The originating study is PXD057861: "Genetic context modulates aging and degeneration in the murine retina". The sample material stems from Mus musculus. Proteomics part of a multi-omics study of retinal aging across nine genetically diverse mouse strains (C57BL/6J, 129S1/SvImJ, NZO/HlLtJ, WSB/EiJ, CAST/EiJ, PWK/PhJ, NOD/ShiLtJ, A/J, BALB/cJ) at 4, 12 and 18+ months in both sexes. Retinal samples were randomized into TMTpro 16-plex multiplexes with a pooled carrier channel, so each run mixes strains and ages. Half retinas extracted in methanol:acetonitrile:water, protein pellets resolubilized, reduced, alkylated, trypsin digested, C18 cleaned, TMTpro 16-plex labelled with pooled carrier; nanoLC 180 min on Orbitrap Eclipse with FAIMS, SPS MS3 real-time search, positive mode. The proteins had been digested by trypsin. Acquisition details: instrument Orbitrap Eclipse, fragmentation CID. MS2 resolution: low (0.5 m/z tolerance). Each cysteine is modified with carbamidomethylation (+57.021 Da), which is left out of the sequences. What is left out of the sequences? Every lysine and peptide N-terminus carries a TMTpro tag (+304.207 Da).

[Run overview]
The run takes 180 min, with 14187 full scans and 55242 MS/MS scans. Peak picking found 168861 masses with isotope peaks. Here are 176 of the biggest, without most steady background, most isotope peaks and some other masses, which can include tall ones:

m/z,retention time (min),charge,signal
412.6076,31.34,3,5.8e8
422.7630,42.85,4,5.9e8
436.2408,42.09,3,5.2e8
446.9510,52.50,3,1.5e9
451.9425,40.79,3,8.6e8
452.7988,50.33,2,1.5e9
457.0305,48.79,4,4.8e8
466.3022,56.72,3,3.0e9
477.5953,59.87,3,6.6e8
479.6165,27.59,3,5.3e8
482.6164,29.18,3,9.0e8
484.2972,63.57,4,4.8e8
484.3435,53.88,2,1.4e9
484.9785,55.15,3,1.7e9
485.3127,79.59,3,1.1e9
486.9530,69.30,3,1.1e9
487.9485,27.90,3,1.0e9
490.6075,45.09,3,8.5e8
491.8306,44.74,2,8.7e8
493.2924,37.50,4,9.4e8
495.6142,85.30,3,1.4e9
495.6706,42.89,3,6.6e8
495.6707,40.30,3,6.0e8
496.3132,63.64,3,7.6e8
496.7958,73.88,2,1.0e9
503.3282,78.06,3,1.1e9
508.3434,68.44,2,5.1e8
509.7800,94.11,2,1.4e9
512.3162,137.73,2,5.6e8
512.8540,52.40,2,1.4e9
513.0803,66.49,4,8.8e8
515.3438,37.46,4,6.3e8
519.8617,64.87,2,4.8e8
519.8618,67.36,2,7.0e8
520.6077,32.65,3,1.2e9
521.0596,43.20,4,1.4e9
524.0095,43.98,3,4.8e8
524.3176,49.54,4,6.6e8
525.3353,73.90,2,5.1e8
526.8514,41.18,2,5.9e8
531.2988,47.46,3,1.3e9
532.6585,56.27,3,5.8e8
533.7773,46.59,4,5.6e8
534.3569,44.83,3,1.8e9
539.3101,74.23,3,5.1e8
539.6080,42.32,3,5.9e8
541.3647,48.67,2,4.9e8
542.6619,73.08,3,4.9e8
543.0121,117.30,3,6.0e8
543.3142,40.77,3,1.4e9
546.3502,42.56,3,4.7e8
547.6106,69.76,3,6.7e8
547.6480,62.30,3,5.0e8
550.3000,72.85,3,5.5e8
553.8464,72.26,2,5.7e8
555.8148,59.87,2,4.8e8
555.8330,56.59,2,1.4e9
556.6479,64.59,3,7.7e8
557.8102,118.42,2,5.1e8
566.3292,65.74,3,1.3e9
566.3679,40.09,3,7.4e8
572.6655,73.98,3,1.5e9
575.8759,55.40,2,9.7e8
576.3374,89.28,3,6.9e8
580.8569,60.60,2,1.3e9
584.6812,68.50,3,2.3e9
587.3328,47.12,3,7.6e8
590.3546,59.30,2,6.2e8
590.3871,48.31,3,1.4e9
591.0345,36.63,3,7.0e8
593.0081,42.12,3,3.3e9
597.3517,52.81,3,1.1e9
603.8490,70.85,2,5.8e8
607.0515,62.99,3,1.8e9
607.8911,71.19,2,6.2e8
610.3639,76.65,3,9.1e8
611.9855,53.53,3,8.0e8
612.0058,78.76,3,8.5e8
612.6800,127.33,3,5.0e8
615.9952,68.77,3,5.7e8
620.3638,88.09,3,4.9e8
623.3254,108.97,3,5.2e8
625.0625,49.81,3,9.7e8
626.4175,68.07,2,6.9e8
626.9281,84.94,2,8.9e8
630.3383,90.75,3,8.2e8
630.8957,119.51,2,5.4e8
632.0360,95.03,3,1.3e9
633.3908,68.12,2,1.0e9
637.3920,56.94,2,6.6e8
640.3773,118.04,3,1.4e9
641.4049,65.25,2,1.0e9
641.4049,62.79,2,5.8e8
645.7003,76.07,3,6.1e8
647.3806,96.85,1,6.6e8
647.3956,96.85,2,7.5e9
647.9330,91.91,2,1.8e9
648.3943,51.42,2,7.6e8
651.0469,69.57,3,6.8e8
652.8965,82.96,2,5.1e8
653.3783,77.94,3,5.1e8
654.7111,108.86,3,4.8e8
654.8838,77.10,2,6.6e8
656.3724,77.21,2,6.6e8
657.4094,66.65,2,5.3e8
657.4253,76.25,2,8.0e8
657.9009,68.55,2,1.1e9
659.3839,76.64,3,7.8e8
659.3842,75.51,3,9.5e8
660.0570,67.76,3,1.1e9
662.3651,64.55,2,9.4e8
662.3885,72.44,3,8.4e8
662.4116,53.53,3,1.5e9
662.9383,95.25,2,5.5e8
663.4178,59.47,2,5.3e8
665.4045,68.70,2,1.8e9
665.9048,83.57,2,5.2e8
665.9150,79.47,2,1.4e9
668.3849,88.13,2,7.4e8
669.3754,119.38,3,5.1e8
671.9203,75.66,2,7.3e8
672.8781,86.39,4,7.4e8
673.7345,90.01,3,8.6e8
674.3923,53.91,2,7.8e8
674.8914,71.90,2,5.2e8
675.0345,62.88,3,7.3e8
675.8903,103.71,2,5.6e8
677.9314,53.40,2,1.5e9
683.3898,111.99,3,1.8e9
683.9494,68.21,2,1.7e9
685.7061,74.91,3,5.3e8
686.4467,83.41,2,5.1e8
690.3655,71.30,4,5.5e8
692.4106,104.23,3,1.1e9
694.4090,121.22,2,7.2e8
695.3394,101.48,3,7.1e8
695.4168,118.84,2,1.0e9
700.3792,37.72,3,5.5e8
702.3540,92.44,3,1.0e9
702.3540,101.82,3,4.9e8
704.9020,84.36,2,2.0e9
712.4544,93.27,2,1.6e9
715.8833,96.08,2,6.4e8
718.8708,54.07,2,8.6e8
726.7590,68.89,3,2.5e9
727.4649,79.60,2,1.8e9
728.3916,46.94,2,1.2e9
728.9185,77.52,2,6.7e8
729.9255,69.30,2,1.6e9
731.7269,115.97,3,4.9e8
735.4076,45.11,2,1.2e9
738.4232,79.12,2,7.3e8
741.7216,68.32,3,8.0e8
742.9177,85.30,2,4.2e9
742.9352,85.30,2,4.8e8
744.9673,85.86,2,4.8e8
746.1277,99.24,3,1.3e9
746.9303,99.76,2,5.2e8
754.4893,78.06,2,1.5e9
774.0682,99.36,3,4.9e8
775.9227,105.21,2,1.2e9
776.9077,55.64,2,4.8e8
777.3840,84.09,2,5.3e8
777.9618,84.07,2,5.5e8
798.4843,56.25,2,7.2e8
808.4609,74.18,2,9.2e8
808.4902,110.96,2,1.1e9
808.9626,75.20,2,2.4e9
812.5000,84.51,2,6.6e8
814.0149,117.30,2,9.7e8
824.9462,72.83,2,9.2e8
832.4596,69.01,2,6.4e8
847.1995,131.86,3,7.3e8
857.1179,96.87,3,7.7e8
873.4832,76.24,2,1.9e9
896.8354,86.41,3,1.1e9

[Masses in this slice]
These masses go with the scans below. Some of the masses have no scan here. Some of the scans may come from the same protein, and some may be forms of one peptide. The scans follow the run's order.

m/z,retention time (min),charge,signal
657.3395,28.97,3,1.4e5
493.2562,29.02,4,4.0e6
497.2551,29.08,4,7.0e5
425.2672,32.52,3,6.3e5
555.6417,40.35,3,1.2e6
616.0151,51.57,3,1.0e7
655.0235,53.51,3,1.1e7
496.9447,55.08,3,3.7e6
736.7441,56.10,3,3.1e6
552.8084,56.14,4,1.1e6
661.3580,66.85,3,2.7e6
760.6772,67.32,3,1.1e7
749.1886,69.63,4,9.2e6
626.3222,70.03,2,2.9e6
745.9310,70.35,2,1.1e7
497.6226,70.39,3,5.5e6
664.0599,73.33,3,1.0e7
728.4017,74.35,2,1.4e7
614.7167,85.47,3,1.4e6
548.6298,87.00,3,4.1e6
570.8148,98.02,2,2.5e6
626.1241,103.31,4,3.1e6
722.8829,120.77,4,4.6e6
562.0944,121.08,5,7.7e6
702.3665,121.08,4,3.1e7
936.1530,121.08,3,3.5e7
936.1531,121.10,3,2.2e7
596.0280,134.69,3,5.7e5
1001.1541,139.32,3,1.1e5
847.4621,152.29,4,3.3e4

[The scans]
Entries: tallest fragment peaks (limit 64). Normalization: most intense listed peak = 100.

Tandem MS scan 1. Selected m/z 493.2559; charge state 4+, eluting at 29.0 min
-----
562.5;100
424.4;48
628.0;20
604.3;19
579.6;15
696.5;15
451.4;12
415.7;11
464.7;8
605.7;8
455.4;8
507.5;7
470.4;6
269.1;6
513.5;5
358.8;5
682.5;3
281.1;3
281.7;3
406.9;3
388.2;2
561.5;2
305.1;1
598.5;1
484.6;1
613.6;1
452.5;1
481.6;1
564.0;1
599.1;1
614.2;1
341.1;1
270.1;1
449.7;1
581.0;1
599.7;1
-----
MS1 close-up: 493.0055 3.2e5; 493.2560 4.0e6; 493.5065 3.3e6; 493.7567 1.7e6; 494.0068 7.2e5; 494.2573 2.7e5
Shortlist:
- RQCMQDMHQK (prob. 99%)
Source protein: Phosducin (Pdc, Q9QW08)
Assigned peaks: 424.4 y4++, 451.4 y1, 452.5 y1 isotope, 464.7 b8+++, 562.5 b6++, 579.6 y2, 628.0 b7++, 682.5 y8-H2O++, 696.5 b8++

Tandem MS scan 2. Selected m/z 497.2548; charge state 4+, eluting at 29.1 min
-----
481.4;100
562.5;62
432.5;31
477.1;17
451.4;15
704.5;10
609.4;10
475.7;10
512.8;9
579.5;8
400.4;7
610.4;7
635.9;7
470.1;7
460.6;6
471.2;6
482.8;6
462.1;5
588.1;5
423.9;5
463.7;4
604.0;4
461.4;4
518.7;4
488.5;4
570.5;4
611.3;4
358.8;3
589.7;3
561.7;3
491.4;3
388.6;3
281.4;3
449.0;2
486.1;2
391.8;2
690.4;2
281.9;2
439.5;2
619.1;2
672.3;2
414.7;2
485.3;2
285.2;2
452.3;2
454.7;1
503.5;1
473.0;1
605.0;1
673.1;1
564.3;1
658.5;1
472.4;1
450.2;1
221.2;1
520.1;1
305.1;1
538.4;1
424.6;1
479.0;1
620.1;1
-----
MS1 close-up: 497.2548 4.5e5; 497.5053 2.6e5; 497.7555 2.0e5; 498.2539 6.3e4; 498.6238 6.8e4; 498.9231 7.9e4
Against scan 1, the neutral mass is about 16.00 Da heavier. Recurring here: that scan's y1 and y2. Shifted by that mass, divided by the ion's charge: that scan's b6++ to 570.5, b7++ to 635.9, b8++ to 704.5.
Shortlist:
- RQCM(+15.99)QDMHQK (prob. 85%)
- RQCMQDM(+15.99)HQK (prob. 10%)
The doubt is over which residue is modified.
Source protein: Phosducin (Pdc, Q9QW08)
Assigned peaks (best match): 451.4 y1, 452.3 y1 isotope, 481.4 y5++, 512.8 b5++ or b9+++, 570.5 b6++, 579.5 y2, 635.9 b7++, 704.5 b8++

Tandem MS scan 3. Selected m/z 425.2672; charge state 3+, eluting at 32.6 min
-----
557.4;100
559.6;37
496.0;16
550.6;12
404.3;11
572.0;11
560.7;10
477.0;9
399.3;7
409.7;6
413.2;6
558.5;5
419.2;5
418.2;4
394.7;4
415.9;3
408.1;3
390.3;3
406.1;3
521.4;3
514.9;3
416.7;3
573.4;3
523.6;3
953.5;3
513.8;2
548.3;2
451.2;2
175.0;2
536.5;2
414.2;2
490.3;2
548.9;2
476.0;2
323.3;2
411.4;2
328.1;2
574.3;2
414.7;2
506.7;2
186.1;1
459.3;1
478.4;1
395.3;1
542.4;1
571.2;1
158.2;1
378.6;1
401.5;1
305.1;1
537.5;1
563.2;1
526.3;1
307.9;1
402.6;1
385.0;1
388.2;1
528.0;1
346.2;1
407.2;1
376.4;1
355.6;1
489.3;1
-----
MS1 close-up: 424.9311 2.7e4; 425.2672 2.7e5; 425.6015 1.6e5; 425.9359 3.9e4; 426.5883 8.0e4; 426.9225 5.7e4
Shortlist: unassigned

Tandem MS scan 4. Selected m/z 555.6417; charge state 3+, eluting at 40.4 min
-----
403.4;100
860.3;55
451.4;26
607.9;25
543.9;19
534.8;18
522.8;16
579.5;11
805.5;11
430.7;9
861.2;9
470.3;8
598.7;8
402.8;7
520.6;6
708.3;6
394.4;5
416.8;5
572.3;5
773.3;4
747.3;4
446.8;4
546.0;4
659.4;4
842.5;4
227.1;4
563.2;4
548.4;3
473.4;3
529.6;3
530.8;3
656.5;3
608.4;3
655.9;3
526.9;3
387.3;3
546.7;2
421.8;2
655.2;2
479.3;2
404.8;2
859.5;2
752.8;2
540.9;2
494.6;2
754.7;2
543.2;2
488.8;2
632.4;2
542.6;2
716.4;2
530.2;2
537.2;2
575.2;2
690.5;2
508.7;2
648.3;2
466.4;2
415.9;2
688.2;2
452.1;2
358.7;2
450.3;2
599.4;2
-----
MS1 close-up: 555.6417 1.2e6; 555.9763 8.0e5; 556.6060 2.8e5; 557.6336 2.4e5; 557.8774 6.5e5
Shortlist:
- PAGEGGSPEGAK (prob. 99%)
Source protein: Amphiphysin (Amph, Q7TQF7)
Assigned peaks: 387.3 b6++, 403.4 y5++, 430.7 b7++, 446.8 y6++, 451.4 y1, 470.3 b8-H2O++, 473.4 b2, 479.3 b8++, 534.8 b9-H2O++, 543.9 b9++, 572.3 b10++, 579.5 y3, 607.9 b11++, 659.4 b4, 708.3 y4, 773.3 b6, 805.5 y5, 842.5 b7-H2O, 860.3 b7, 861.2 b7 isotope

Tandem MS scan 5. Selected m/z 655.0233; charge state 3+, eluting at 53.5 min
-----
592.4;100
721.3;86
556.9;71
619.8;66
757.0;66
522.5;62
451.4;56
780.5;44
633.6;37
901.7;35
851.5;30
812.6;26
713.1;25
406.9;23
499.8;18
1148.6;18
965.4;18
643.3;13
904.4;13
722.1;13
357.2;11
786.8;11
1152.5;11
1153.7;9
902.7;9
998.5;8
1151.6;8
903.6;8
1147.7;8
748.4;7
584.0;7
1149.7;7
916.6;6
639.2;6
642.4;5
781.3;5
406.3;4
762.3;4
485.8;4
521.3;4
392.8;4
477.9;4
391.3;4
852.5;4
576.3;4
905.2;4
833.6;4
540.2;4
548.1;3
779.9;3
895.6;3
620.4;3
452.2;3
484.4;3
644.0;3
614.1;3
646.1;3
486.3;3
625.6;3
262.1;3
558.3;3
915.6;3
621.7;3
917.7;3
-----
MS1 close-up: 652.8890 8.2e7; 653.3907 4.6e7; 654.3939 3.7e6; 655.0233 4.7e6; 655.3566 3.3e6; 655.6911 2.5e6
Shortlist:
- AHAEVWNAEEAK (prob. 99%)
Source protein: Aryl-hydrocarbon-interacting protein-like 1 (Aipl1, Q924K1)
Assigned peaks: 357.2 b4++, 406.9 b5++, 451.4 y1, 452.2 y1 isotope, 499.8 b6++, 522.5 y2, 556.9 b7++, 576.3 y7++, 592.4 b8++, 721.3 b10++, 757.0 b11++, 780.5 y4, 781.3 y4 isotope, 812.6 b5, 833.6 y5-H2O, 851.5 y5, 852.5 y5 isotope, 965.4 y6, 998.5 b6, 1151.6 y7

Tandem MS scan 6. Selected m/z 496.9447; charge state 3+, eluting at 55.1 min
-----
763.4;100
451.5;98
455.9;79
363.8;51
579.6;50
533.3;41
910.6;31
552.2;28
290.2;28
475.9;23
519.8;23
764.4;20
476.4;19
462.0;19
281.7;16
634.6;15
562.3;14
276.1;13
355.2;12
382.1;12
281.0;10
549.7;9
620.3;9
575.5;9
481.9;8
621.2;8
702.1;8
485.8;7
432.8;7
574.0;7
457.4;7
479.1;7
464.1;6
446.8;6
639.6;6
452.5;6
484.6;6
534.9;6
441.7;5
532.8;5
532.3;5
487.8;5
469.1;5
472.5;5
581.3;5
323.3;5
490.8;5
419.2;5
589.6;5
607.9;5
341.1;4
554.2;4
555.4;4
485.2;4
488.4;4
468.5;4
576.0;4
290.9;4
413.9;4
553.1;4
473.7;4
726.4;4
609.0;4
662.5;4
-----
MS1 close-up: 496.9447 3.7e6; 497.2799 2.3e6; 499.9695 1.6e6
Shortlist:
- AEEEFQK (prob. 85%)
Source protein: Amphiphysin (Amph, Q7TQF7) (or a close relative)
Assigned peaks: 290.2 y2++, 363.8 y3++, 382.1 b4++, 451.5 y1, 452.5 y1 isotope, 455.9 b5++, 519.8 b6++, 579.6 y2, 634.6 b3, 763.4 b4, 764.4 b4 isotope, 910.6 b5

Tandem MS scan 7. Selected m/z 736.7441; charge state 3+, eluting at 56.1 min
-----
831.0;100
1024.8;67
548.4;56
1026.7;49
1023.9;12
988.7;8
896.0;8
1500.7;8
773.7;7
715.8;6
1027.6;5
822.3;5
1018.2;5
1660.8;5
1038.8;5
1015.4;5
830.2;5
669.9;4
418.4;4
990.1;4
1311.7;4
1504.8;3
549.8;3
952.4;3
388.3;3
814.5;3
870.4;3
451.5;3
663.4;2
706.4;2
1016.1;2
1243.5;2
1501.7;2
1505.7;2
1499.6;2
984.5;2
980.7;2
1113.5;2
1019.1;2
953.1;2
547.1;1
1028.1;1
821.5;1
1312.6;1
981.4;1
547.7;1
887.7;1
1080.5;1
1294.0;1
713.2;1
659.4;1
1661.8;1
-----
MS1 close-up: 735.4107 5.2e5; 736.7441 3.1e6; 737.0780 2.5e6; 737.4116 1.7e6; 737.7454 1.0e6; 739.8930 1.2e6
Shortlist:
- LYCENEKDPK (prob. 99%)
Source protein: Isoleucine--tRNA ligase, mitochondrial (Iars2, Q8BIJ6)
Assigned peaks: 418.4 b1, 451.5 y1, 548.4 y2, 663.4 y3, 669.9 y6++, 773.7 b7++, 814.5 y8++, 831.0 b8++, 870.4 b4, 896.0 y9++, 984.5 b5, 1113.5 b6, 1660.8 b8, 1661.8 b8 isotope

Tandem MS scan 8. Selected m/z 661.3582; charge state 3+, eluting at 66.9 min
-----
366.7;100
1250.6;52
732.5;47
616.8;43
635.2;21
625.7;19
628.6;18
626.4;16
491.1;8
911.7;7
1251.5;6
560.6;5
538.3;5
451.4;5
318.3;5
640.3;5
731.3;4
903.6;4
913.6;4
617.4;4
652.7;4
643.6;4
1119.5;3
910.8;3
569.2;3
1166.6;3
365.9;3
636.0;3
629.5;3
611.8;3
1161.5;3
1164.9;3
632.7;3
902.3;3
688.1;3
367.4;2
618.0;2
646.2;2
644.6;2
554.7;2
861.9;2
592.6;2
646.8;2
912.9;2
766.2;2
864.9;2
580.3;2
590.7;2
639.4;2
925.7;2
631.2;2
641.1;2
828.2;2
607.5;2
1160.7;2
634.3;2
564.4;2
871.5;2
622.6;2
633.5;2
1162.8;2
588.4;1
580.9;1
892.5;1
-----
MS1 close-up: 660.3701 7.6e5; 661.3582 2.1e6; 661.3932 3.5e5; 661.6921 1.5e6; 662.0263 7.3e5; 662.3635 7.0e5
Shortlist:
- LESEDGDSIPPSK (prob. 90%)
Source protein: Phosducin (Pdc, Q9QW08)
Assigned peaks: 366.7 y4++, 451.4 y1, 538.3 y2, 569.2 b8++, 616.8 b9-H2O++, 625.7 b9++, 635.2 y3, 732.5 y4, 1119.5 b8-H2O, 1250.6 b9, 1251.5 b9 isotope

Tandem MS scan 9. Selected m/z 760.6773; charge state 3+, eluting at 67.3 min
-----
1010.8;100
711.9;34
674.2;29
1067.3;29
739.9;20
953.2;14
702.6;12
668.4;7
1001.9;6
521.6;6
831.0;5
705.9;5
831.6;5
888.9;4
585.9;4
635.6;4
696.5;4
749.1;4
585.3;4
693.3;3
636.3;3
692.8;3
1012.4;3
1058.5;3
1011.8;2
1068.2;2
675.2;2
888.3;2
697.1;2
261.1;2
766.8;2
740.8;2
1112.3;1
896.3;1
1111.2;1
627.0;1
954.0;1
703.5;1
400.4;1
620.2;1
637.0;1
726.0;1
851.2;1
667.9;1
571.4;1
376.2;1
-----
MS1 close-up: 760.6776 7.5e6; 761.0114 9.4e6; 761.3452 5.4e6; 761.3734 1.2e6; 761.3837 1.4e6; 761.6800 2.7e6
Shortlist:
- EIHDLEQTNM(+15.99)EDEDIE (prob. 99%)
Source protein: Phosducin (Pdc, Q9QW08)
Assigned peaks: 585.3 b7++, 692.8 b9++, 711.9 b15+++, 749.1 y6, 831.0 b11++, 953.2 b13++, 1010.8 b14++, 1067.3 b15++

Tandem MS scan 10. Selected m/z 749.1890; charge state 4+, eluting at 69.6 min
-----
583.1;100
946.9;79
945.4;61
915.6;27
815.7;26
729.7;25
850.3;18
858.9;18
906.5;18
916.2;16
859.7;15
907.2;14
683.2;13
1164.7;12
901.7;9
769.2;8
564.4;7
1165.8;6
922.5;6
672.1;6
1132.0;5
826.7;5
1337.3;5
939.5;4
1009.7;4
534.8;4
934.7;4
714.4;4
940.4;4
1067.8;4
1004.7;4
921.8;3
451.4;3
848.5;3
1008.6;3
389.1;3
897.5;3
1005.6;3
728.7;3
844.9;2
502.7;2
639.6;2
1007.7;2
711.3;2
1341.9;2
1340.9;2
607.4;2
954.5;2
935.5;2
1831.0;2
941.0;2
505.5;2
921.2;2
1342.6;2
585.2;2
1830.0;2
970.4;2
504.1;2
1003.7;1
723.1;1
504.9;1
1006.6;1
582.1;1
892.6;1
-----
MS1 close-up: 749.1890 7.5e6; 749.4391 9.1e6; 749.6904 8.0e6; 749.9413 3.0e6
Shortlist:
- FKLESEDGDSIPPSKK (prob. 99%)
Source protein: Phosducin (Pdc, Q9QW08)
Assigned peaks: 451.4 y1, 583.1 y5++, 607.4 b5++, 639.6 y6++, 672.1 b6++, 683.2 y7++, 729.7 b7++, 769.2 y9++, 815.7 b9++, 826.7 y10++, 850.3 b10-H2O++ or b10-NH3++, 858.9 b10++, 906.5 b11-H2O++, 915.6 b11++, 934.7 y12++, 1067.8 y4, 1164.7 y5, 1165.8 y5 isotope, 1830.0 b11, 1831.0 b11 isotope

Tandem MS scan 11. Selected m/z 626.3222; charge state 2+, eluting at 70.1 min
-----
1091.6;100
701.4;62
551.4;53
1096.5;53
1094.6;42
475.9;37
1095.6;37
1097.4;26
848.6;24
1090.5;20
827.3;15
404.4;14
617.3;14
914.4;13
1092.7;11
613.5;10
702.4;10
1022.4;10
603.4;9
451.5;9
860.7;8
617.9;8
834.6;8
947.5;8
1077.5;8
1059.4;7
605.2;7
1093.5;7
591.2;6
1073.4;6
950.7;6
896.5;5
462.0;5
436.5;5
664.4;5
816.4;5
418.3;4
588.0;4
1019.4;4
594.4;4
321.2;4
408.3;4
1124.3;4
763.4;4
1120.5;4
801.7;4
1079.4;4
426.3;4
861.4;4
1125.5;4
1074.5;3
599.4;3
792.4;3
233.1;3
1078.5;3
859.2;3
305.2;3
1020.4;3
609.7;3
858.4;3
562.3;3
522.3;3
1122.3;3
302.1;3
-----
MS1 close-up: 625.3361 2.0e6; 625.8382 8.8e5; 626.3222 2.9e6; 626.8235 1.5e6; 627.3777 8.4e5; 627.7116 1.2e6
Shortlist:
- MDLYSYR (prob. 99%)
Source protein: Methylmalonate-semialdehyde/malonate-semialdehyde dehydrogenase [acylating], mitochondrial (Aldh6a1, Q9EQ20)
Assigned peaks: 321.2 y2-NH3, 551.4 b2, 617.3 parent-H2O++, 664.4 b3, 701.4 y5, 702.4 y5 isotope, 816.4 y6, 827.3 b4, 896.5 b5-H2O, 914.4 b5, 1059.4 b6-H2O, 1077.5 b6, 1078.5 b6 isotope

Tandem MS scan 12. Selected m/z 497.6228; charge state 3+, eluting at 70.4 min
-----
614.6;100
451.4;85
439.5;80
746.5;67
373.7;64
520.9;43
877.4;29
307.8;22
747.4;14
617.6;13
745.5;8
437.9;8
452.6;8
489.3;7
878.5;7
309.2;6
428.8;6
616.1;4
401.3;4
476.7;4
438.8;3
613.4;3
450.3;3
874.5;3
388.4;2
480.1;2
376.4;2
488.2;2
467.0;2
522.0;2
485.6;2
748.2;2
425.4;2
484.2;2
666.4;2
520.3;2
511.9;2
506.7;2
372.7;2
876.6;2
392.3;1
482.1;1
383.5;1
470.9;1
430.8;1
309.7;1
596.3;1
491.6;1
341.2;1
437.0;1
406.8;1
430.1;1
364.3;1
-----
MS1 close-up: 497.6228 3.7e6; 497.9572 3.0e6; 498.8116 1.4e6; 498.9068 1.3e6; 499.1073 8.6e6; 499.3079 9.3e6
Shortlist:
- ALQEQLSEIR (prob. 85%)
Source protein: CDK5 regulatory subunit-associated protein 2 (Cdk5rap2, Q8K389)
Assigned peaks: 376.4 b1, 437.9 y7++ or b5++, 489.3 b2, 617.6 b3 or y5, 745.5 y6, 746.5 b4, 747.4 b4 isotope

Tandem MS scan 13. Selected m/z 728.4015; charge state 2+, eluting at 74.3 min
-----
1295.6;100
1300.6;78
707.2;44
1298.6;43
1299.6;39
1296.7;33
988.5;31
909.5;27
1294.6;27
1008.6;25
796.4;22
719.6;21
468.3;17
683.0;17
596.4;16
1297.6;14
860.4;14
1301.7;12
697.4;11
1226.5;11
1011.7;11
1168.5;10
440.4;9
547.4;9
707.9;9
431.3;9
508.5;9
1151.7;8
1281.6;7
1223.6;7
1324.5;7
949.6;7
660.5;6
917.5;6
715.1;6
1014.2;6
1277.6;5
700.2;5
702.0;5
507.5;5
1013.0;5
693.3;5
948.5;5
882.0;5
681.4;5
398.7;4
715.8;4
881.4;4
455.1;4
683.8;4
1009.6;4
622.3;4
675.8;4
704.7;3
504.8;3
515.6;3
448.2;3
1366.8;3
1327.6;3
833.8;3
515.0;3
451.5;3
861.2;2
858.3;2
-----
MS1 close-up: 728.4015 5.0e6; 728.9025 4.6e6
Shortlist:
- YQEAIVCLR (prob. 99%)
Source protein: Aryl-hydrocarbon-interacting protein-like 1 (Aipl1, Q924K1)
Assigned peaks: 440.4 a1, 448.2 y3, 468.3 b1, 547.4 y4, 596.4 b2, 660.5 y5, 697.4 a3, 719.6 parent-H2O++, 796.4 b4, 860.4 y7, 909.5 b5, 988.5 y8, 1008.6 b6, 1009.6 b6 isotope, 1151.7 b7-NH3, 1168.5 b7, 1281.6 b8

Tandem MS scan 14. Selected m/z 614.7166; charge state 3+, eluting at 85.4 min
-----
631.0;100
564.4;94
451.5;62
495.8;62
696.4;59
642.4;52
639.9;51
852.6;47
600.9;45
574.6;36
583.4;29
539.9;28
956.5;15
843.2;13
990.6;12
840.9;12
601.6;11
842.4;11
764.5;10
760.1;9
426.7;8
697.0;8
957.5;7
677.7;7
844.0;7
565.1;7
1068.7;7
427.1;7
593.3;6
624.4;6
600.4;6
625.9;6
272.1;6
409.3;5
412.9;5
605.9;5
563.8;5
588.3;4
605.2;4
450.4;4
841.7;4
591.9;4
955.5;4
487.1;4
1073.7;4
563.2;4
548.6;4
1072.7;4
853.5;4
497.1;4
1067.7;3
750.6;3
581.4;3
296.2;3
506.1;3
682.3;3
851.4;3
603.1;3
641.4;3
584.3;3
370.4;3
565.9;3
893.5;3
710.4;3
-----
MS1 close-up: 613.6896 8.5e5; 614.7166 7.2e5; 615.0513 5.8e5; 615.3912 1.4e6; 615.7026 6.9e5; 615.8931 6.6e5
Shortlist:
- HSIPLPESILK (prob. 99%)
Source protein: Visual system homeobox 2 (Vsx2, Q61412)
Assigned peaks: 426.7 b5++, 451.5 y1, 495.8 y6++, 539.9 b7++, 564.4 y2, 574.6 b8-H2O++, 583.4 b8++, 600.9 y8++, 624.4 b3-H2O, 631.0 b9-H2O++, 639.9 b9++, 642.4 b3, 677.7 y3, 696.4 b10++, 764.5 y4, 852.6 b5, 853.5 b5 isotope, 893.5 y5, 990.6 y6

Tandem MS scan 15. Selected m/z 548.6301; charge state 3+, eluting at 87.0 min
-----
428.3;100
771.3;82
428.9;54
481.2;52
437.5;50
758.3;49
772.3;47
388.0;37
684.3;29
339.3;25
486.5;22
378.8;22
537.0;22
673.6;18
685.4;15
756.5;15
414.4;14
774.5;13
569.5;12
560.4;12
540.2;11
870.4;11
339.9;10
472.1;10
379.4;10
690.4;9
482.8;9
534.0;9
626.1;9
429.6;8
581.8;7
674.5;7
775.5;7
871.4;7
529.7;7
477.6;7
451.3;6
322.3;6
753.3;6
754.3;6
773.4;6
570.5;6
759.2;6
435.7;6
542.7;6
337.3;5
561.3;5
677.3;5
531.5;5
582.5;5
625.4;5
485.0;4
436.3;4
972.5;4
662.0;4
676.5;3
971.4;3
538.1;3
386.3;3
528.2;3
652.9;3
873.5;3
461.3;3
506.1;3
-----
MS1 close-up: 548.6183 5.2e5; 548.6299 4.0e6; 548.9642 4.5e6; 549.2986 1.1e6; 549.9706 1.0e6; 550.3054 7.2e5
Shortlist:
- VGVLTVSDSCFR (prob. 99%)
Source protein: Gephyrin (Gphn, Q8BUV3)
Assigned peaks: 322.3 y2, 386.3 y6++, 388.0 b5++, 428.3 b6-H2O++, 435.7 y7++, 437.5 b6++, 461.3 b2, 472.1 b7-H2O++, 481.2 b7++, 486.5 y8++, 534.0 y9-H2O++, 560.4 b3, 561.3 b3 isotope, 581.8 b9++, 662.0 b10++, 673.6 b4, 674.5 b4 isotope, 684.3 y5, 685.4 y5 isotope, 753.3 y6-H2O, 756.5 b5-H2O, 771.3 y6, 772.3 y6 isotope, 774.5 b5, 775.5 b5 isotope, 870.4 y7, 871.4 y7 isotope, 873.5 b6, 971.4 y8

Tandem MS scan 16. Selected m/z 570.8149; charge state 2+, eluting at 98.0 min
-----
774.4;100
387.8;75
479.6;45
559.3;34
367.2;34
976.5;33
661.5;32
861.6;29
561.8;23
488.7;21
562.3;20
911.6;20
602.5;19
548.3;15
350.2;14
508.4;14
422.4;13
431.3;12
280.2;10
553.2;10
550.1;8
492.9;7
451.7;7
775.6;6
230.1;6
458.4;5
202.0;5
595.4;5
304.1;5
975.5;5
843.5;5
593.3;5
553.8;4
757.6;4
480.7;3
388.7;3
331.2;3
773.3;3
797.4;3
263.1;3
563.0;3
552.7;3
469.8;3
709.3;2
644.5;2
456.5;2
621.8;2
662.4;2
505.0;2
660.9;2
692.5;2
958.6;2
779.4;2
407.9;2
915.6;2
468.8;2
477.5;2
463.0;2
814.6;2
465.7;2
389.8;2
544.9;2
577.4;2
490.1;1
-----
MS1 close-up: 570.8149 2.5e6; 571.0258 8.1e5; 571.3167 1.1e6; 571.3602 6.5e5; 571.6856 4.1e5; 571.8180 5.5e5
Shortlist:
- GGELISNF (prob. 99%)
Source protein: Phosducin (Pdc, Q9QW08)
Assigned peaks: 263.1 y2-NH3, 280.2 y2, 350.2 y3-NH3, 367.2 y3, 548.3 b3, 561.8 parent-H2O++, 593.3 y5, 661.5 b4, 662.4 b4 isotope, 774.4 b5, 775.6 b5 isotope, 779.4 y7, 843.5 b6-H2O, 861.6 b6, 958.6 b7-NH3, 975.5 b7

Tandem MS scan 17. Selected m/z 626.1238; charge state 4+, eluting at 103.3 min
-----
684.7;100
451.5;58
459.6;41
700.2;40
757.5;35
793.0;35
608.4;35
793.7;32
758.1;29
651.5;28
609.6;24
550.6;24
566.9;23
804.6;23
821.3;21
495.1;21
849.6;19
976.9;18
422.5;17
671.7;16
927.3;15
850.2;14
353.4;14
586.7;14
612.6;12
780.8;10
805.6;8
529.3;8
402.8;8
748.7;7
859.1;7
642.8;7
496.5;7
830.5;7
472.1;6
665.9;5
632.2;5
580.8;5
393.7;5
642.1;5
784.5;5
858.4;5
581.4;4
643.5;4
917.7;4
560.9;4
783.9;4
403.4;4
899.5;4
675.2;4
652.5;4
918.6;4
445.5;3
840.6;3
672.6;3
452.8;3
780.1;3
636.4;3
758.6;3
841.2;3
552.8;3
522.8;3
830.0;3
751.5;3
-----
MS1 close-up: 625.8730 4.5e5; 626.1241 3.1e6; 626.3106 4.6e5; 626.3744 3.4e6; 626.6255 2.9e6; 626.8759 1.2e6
Shortlist:
- FGVPVIADGGIQTVGHVVK (prob. 99%)
Source protein: Inosine-5'-monophosphate dehydrogenase 1 (Impdh1, P50096)
Assigned peaks: 422.5 y5++, 451.5 y1, 459.6 b6++, 495.1 b7++, 529.3 y13+++, 550.6 y2, 566.9 y14+++, 586.7 y8++, 608.4 b3, 671.7 y10++, 700.2 y11++, 757.5 y12++, 780.8 b13++, 793.0 y13++, 804.6 b5, 805.6 b5 isotope, 821.3 b14-H2O++, 849.6 y14++ or b15-H2O++, 917.7 b6, 927.3 b16++, 976.9 b17++

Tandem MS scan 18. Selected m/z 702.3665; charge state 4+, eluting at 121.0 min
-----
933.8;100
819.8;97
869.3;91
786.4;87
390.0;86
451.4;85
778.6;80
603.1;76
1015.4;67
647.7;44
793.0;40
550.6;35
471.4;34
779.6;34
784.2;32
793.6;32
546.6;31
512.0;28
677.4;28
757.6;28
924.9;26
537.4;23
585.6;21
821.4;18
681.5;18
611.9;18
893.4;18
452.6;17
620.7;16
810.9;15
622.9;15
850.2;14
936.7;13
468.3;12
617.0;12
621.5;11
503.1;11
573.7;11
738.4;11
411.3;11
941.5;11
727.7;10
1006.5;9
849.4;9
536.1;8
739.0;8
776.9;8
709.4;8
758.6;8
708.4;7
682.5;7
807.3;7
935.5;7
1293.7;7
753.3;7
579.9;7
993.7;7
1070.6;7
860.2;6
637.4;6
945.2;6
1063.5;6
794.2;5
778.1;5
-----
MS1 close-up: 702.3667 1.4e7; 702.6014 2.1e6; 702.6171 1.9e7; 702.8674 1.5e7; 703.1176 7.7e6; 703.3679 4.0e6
Shortlist:
- GCDALNSSLACLAVEYPMVK (prob. 99%)
Source protein: Phosducin (Pdc, Q9QW08)
Assigned peaks: 390.0 y4++, 451.4 y1, 452.6 y1 isotope, 471.4 y5++, 512.0 b7++, 536.1 y6++, 550.6 y2, 585.6 y7++, 637.4 b3, 647.7 b10++, 681.5 y3, 682.5 y3 isotope, 708.4 b4, 727.7 b11++, 757.6 y10++, 778.6 y4, 779.6 y4 isotope, 784.2 b12++, 793.0 y11++, 819.8 b13++, 821.4 b5, 849.4 y12++, 860.2 b14-H2O++, 869.3 b14++, 893.4 y13++, 933.8 b15++, 935.5 b6, 936.7 y14++, 941.5 y5, 993.7 y15++, 1015.4 b16++, 1063.5 b17++, 1070.6 y6, 1293.7 b10

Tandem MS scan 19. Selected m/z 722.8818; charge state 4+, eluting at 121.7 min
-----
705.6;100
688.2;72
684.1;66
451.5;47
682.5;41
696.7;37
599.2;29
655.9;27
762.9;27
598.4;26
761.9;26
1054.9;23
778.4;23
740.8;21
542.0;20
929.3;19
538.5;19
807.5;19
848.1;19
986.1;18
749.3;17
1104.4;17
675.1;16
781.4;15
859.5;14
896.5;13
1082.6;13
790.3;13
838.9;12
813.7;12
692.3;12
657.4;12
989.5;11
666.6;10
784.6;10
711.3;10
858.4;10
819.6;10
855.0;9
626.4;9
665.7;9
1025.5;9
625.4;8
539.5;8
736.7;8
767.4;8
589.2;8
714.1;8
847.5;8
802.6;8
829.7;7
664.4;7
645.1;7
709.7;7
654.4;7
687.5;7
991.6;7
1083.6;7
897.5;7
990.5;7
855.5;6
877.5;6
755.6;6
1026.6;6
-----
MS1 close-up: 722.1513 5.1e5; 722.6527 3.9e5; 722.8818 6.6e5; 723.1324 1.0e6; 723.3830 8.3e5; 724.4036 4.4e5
Shortlist:
- YGELEEGIDVLDADGNLVGSSK (prob. 99%)
Source protein: Sideroflexin-5 (Sfxn5, Q925N0)
Assigned peaks: 451.5 y1, 538.5 y2, 539.5 y2 isotope, 625.4 y3, 626.4 a3 or y10++, 654.4 b3, 664.4 y4-H2O, 682.5 y4, 684.1 y11++, 705.6 b10++, 740.8 y12++, 761.9 b11++, 767.4 b4, 781.4 y5, 790.3 y13++, 819.6 b12++, 847.5 y14++, 855.0 b13++, 877.5 y6-NH3, 896.5 b5, 897.5 b5 isotope, 991.6 y7-NH3, 1025.5 b6, 1026.6 b6 isotope, 1054.9 b17++, 1082.6 b7, 1083.6 b7 isotope, 1104.4 b18++

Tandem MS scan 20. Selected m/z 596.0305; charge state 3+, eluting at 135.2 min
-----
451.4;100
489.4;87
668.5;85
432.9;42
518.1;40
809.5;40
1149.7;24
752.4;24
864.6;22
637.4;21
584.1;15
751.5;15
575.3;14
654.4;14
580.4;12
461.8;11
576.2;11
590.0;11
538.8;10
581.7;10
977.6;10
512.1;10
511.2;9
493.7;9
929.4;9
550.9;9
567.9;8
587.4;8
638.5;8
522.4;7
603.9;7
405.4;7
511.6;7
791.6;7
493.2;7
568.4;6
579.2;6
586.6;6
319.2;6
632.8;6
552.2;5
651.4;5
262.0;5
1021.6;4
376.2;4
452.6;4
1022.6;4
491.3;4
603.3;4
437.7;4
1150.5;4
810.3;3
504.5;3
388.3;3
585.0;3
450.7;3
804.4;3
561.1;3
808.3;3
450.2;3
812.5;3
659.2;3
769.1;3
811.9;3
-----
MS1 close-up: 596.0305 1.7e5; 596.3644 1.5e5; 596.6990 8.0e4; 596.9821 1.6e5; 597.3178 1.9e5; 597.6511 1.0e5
Shortlist:
- VYALLLGDWK (prob. 99%)
Source protein: Constitutive coactivator of peroxisome proliferator-activated receptor gamma (Fam120b, Q6RI63)
Assigned peaks: 319.2 y2++, 405.4 y4++, 432.9 b5++, 451.4 y1, 452.6 y1 isotope, 461.8 y5++, 489.4 b6++, 518.1 b7++, 575.3 b8++ or y7++, 590.0 parent-H2O+++, 637.4 y2, 668.5 b9++, 751.5 b4, 752.4 y3, 809.5 y4, 810.3 y4 isotope, 864.6 b5, 977.6 b6, 1149.7 b8, 1150.5 b8 isotope

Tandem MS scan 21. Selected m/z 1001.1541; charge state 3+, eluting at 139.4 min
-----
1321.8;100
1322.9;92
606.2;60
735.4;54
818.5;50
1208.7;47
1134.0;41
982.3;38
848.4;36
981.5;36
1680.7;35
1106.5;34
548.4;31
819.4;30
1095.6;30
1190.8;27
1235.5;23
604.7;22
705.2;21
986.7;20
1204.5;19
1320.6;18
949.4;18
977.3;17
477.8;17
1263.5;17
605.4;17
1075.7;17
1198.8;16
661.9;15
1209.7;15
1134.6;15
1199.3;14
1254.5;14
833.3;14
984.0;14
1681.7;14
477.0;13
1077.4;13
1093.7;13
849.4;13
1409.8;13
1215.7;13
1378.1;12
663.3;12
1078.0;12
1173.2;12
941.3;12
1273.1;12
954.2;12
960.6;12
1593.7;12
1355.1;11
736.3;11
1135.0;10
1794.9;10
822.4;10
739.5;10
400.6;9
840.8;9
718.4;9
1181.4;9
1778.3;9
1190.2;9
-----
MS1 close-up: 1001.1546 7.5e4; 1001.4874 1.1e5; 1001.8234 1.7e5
Shortlist:
- ALDTLYNIISNDEEEELEENSTR (prob. 99%)
Source protein: General vesicular transport factor p115 (Uso1, Q9Z1Z0)
Assigned peaks: 548.4 b7++, 606.2 y5, 735.4 y6, 736.3 y6 isotope, 818.5 b5, 840.8 y14++, 848.4 y7, 849.4 y7 isotope, 954.2 y16++, 977.3 y8, 981.5 b6, 1078.0 b16++, 1095.6 b7, 1106.5 y9, 1134.0 b17++, 1198.8 b18++, 1208.7 b8, 1209.7 b8 isotope, 1235.5 y10, 1263.5 b19++, 1320.6 b20++, 1321.8 b9, 1322.9 b9 isotope, 1593.7 y13, 1680.7 y14, 1681.7 y14 isotope

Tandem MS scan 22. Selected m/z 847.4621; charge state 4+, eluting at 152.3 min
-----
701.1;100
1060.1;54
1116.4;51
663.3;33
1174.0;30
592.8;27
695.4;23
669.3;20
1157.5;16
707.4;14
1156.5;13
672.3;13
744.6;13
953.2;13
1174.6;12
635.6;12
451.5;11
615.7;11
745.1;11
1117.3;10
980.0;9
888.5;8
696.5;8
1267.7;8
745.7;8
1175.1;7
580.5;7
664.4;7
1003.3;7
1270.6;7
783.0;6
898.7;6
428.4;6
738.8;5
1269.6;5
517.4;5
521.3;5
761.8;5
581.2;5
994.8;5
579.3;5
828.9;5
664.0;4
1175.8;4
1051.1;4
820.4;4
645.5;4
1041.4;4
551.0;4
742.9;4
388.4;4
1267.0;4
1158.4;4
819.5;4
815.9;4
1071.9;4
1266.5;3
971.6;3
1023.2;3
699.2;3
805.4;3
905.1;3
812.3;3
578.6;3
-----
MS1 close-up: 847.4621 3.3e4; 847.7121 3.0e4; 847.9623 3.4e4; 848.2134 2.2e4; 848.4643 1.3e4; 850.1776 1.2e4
Shortlist:
- IVPDEIEEIKETLIDWCDEK (prob. 99%)
Source protein: Gephyrin (Gphn, Q8BUV3)
Assigned peaks: 451.5 y1, 517.4 b2, 580.5 y2, 635.6 y7++, 695.4 y3, 696.5 y3 isotope, 971.6 b6, 1003.3 b12++, 1023.2 y11++, 1041.4 y5, 1116.4 b14++, 1156.5 y6, 1174.0 b15++, 1269.6 y7

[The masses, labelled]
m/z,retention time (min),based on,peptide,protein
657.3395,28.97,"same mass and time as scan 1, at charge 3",RQCMQDMHQK,Pdc
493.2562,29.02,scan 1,RQCMQDMHQK,Pdc
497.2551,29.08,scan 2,RQCM(+15.99)QDMHQK (site uncertain),Pdc
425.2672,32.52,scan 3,unknown,-
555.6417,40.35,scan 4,PAGEGGSPEGAK,Amph
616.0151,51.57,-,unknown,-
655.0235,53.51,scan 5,AHAEVWNAEEAK,Aipl1
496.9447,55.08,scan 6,AEEEFQK,Amph (or a close relative)
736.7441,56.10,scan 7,LYCENEKDPK,Iars2
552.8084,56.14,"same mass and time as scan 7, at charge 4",LYCENEKDPK,Iars2
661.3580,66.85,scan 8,LESEDGDSIPPSK,Pdc
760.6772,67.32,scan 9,EIHDLEQTNM(+15.99)EDEDIE,Pdc
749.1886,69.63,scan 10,FKLESEDGDSIPPSKK,Pdc
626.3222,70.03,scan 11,MDLYSYR,Aldh6a1
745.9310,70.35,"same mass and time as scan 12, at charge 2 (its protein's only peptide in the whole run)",ALQEQLSEIR,Cdk5rap2 (rests on one peptide)
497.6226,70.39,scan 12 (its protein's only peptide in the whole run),ALQEQLSEIR,Cdk5rap2 (rests on one peptide)
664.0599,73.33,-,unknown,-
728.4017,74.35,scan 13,YQEAIVCLR,Aipl1
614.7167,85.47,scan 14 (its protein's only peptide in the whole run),HSIPLPESILK,Vsx2 (rests on one peptide)
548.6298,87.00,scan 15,VGVLTVSDSCFR,Gphn
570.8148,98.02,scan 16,GGELISNF,Pdc
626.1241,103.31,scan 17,FGVPVIADGGIQTVGHVVK,Impdh1
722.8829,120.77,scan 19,YGELEEGIDVLDADGNLVGSSK,Sfxn5
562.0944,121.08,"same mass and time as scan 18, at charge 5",GCDALNSSLACLAVEYPMVK,Pdc
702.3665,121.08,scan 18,GCDALNSSLACLAVEYPMVK,Pdc
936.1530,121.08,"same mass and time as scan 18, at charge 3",GCDALNSSLACLAVEYPMVK,Pdc
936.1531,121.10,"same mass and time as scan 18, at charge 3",GCDALNSSLACLAVEYPMVK,Pdc
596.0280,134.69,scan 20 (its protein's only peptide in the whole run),VYALLLGDWK,Fam120b (rests on one peptide)
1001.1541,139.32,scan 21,ALDTLYNIISNDEEEELEENSTR,Uso1
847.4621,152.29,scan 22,IVPDEIEEIKETLIDWCDEK,Gphn

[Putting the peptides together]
- Scans 1, 2, 8, 9, 10, 16 and 18: 6 peptides of Phosducin (Pdc, Q9QW08). These scans cover residues 32-47, 93-102, 145-164, 192-199 and 229-244 of its 244 residues.
- Scans 4 and 6: 2 peptides of Amphiphysin (Amph, Q7TQF7). These scans cover residues 169-175 and 494-505 of its 686 residues. 1 of the peptides could also come from a close relative.
- Scans 5 and 13: 2 peptides of Aryl-hydrocarbon-interacting protein-like 1 (Aipl1, Q924K1). These scans cover residues 201-209 and 273-284 of its 328 residues.
- Scans 15 and 22: 2 peptides of Gephyrin (Gphn, Q8BUV3). These scans cover residues 17-28 and 58-77 of its 769 residues.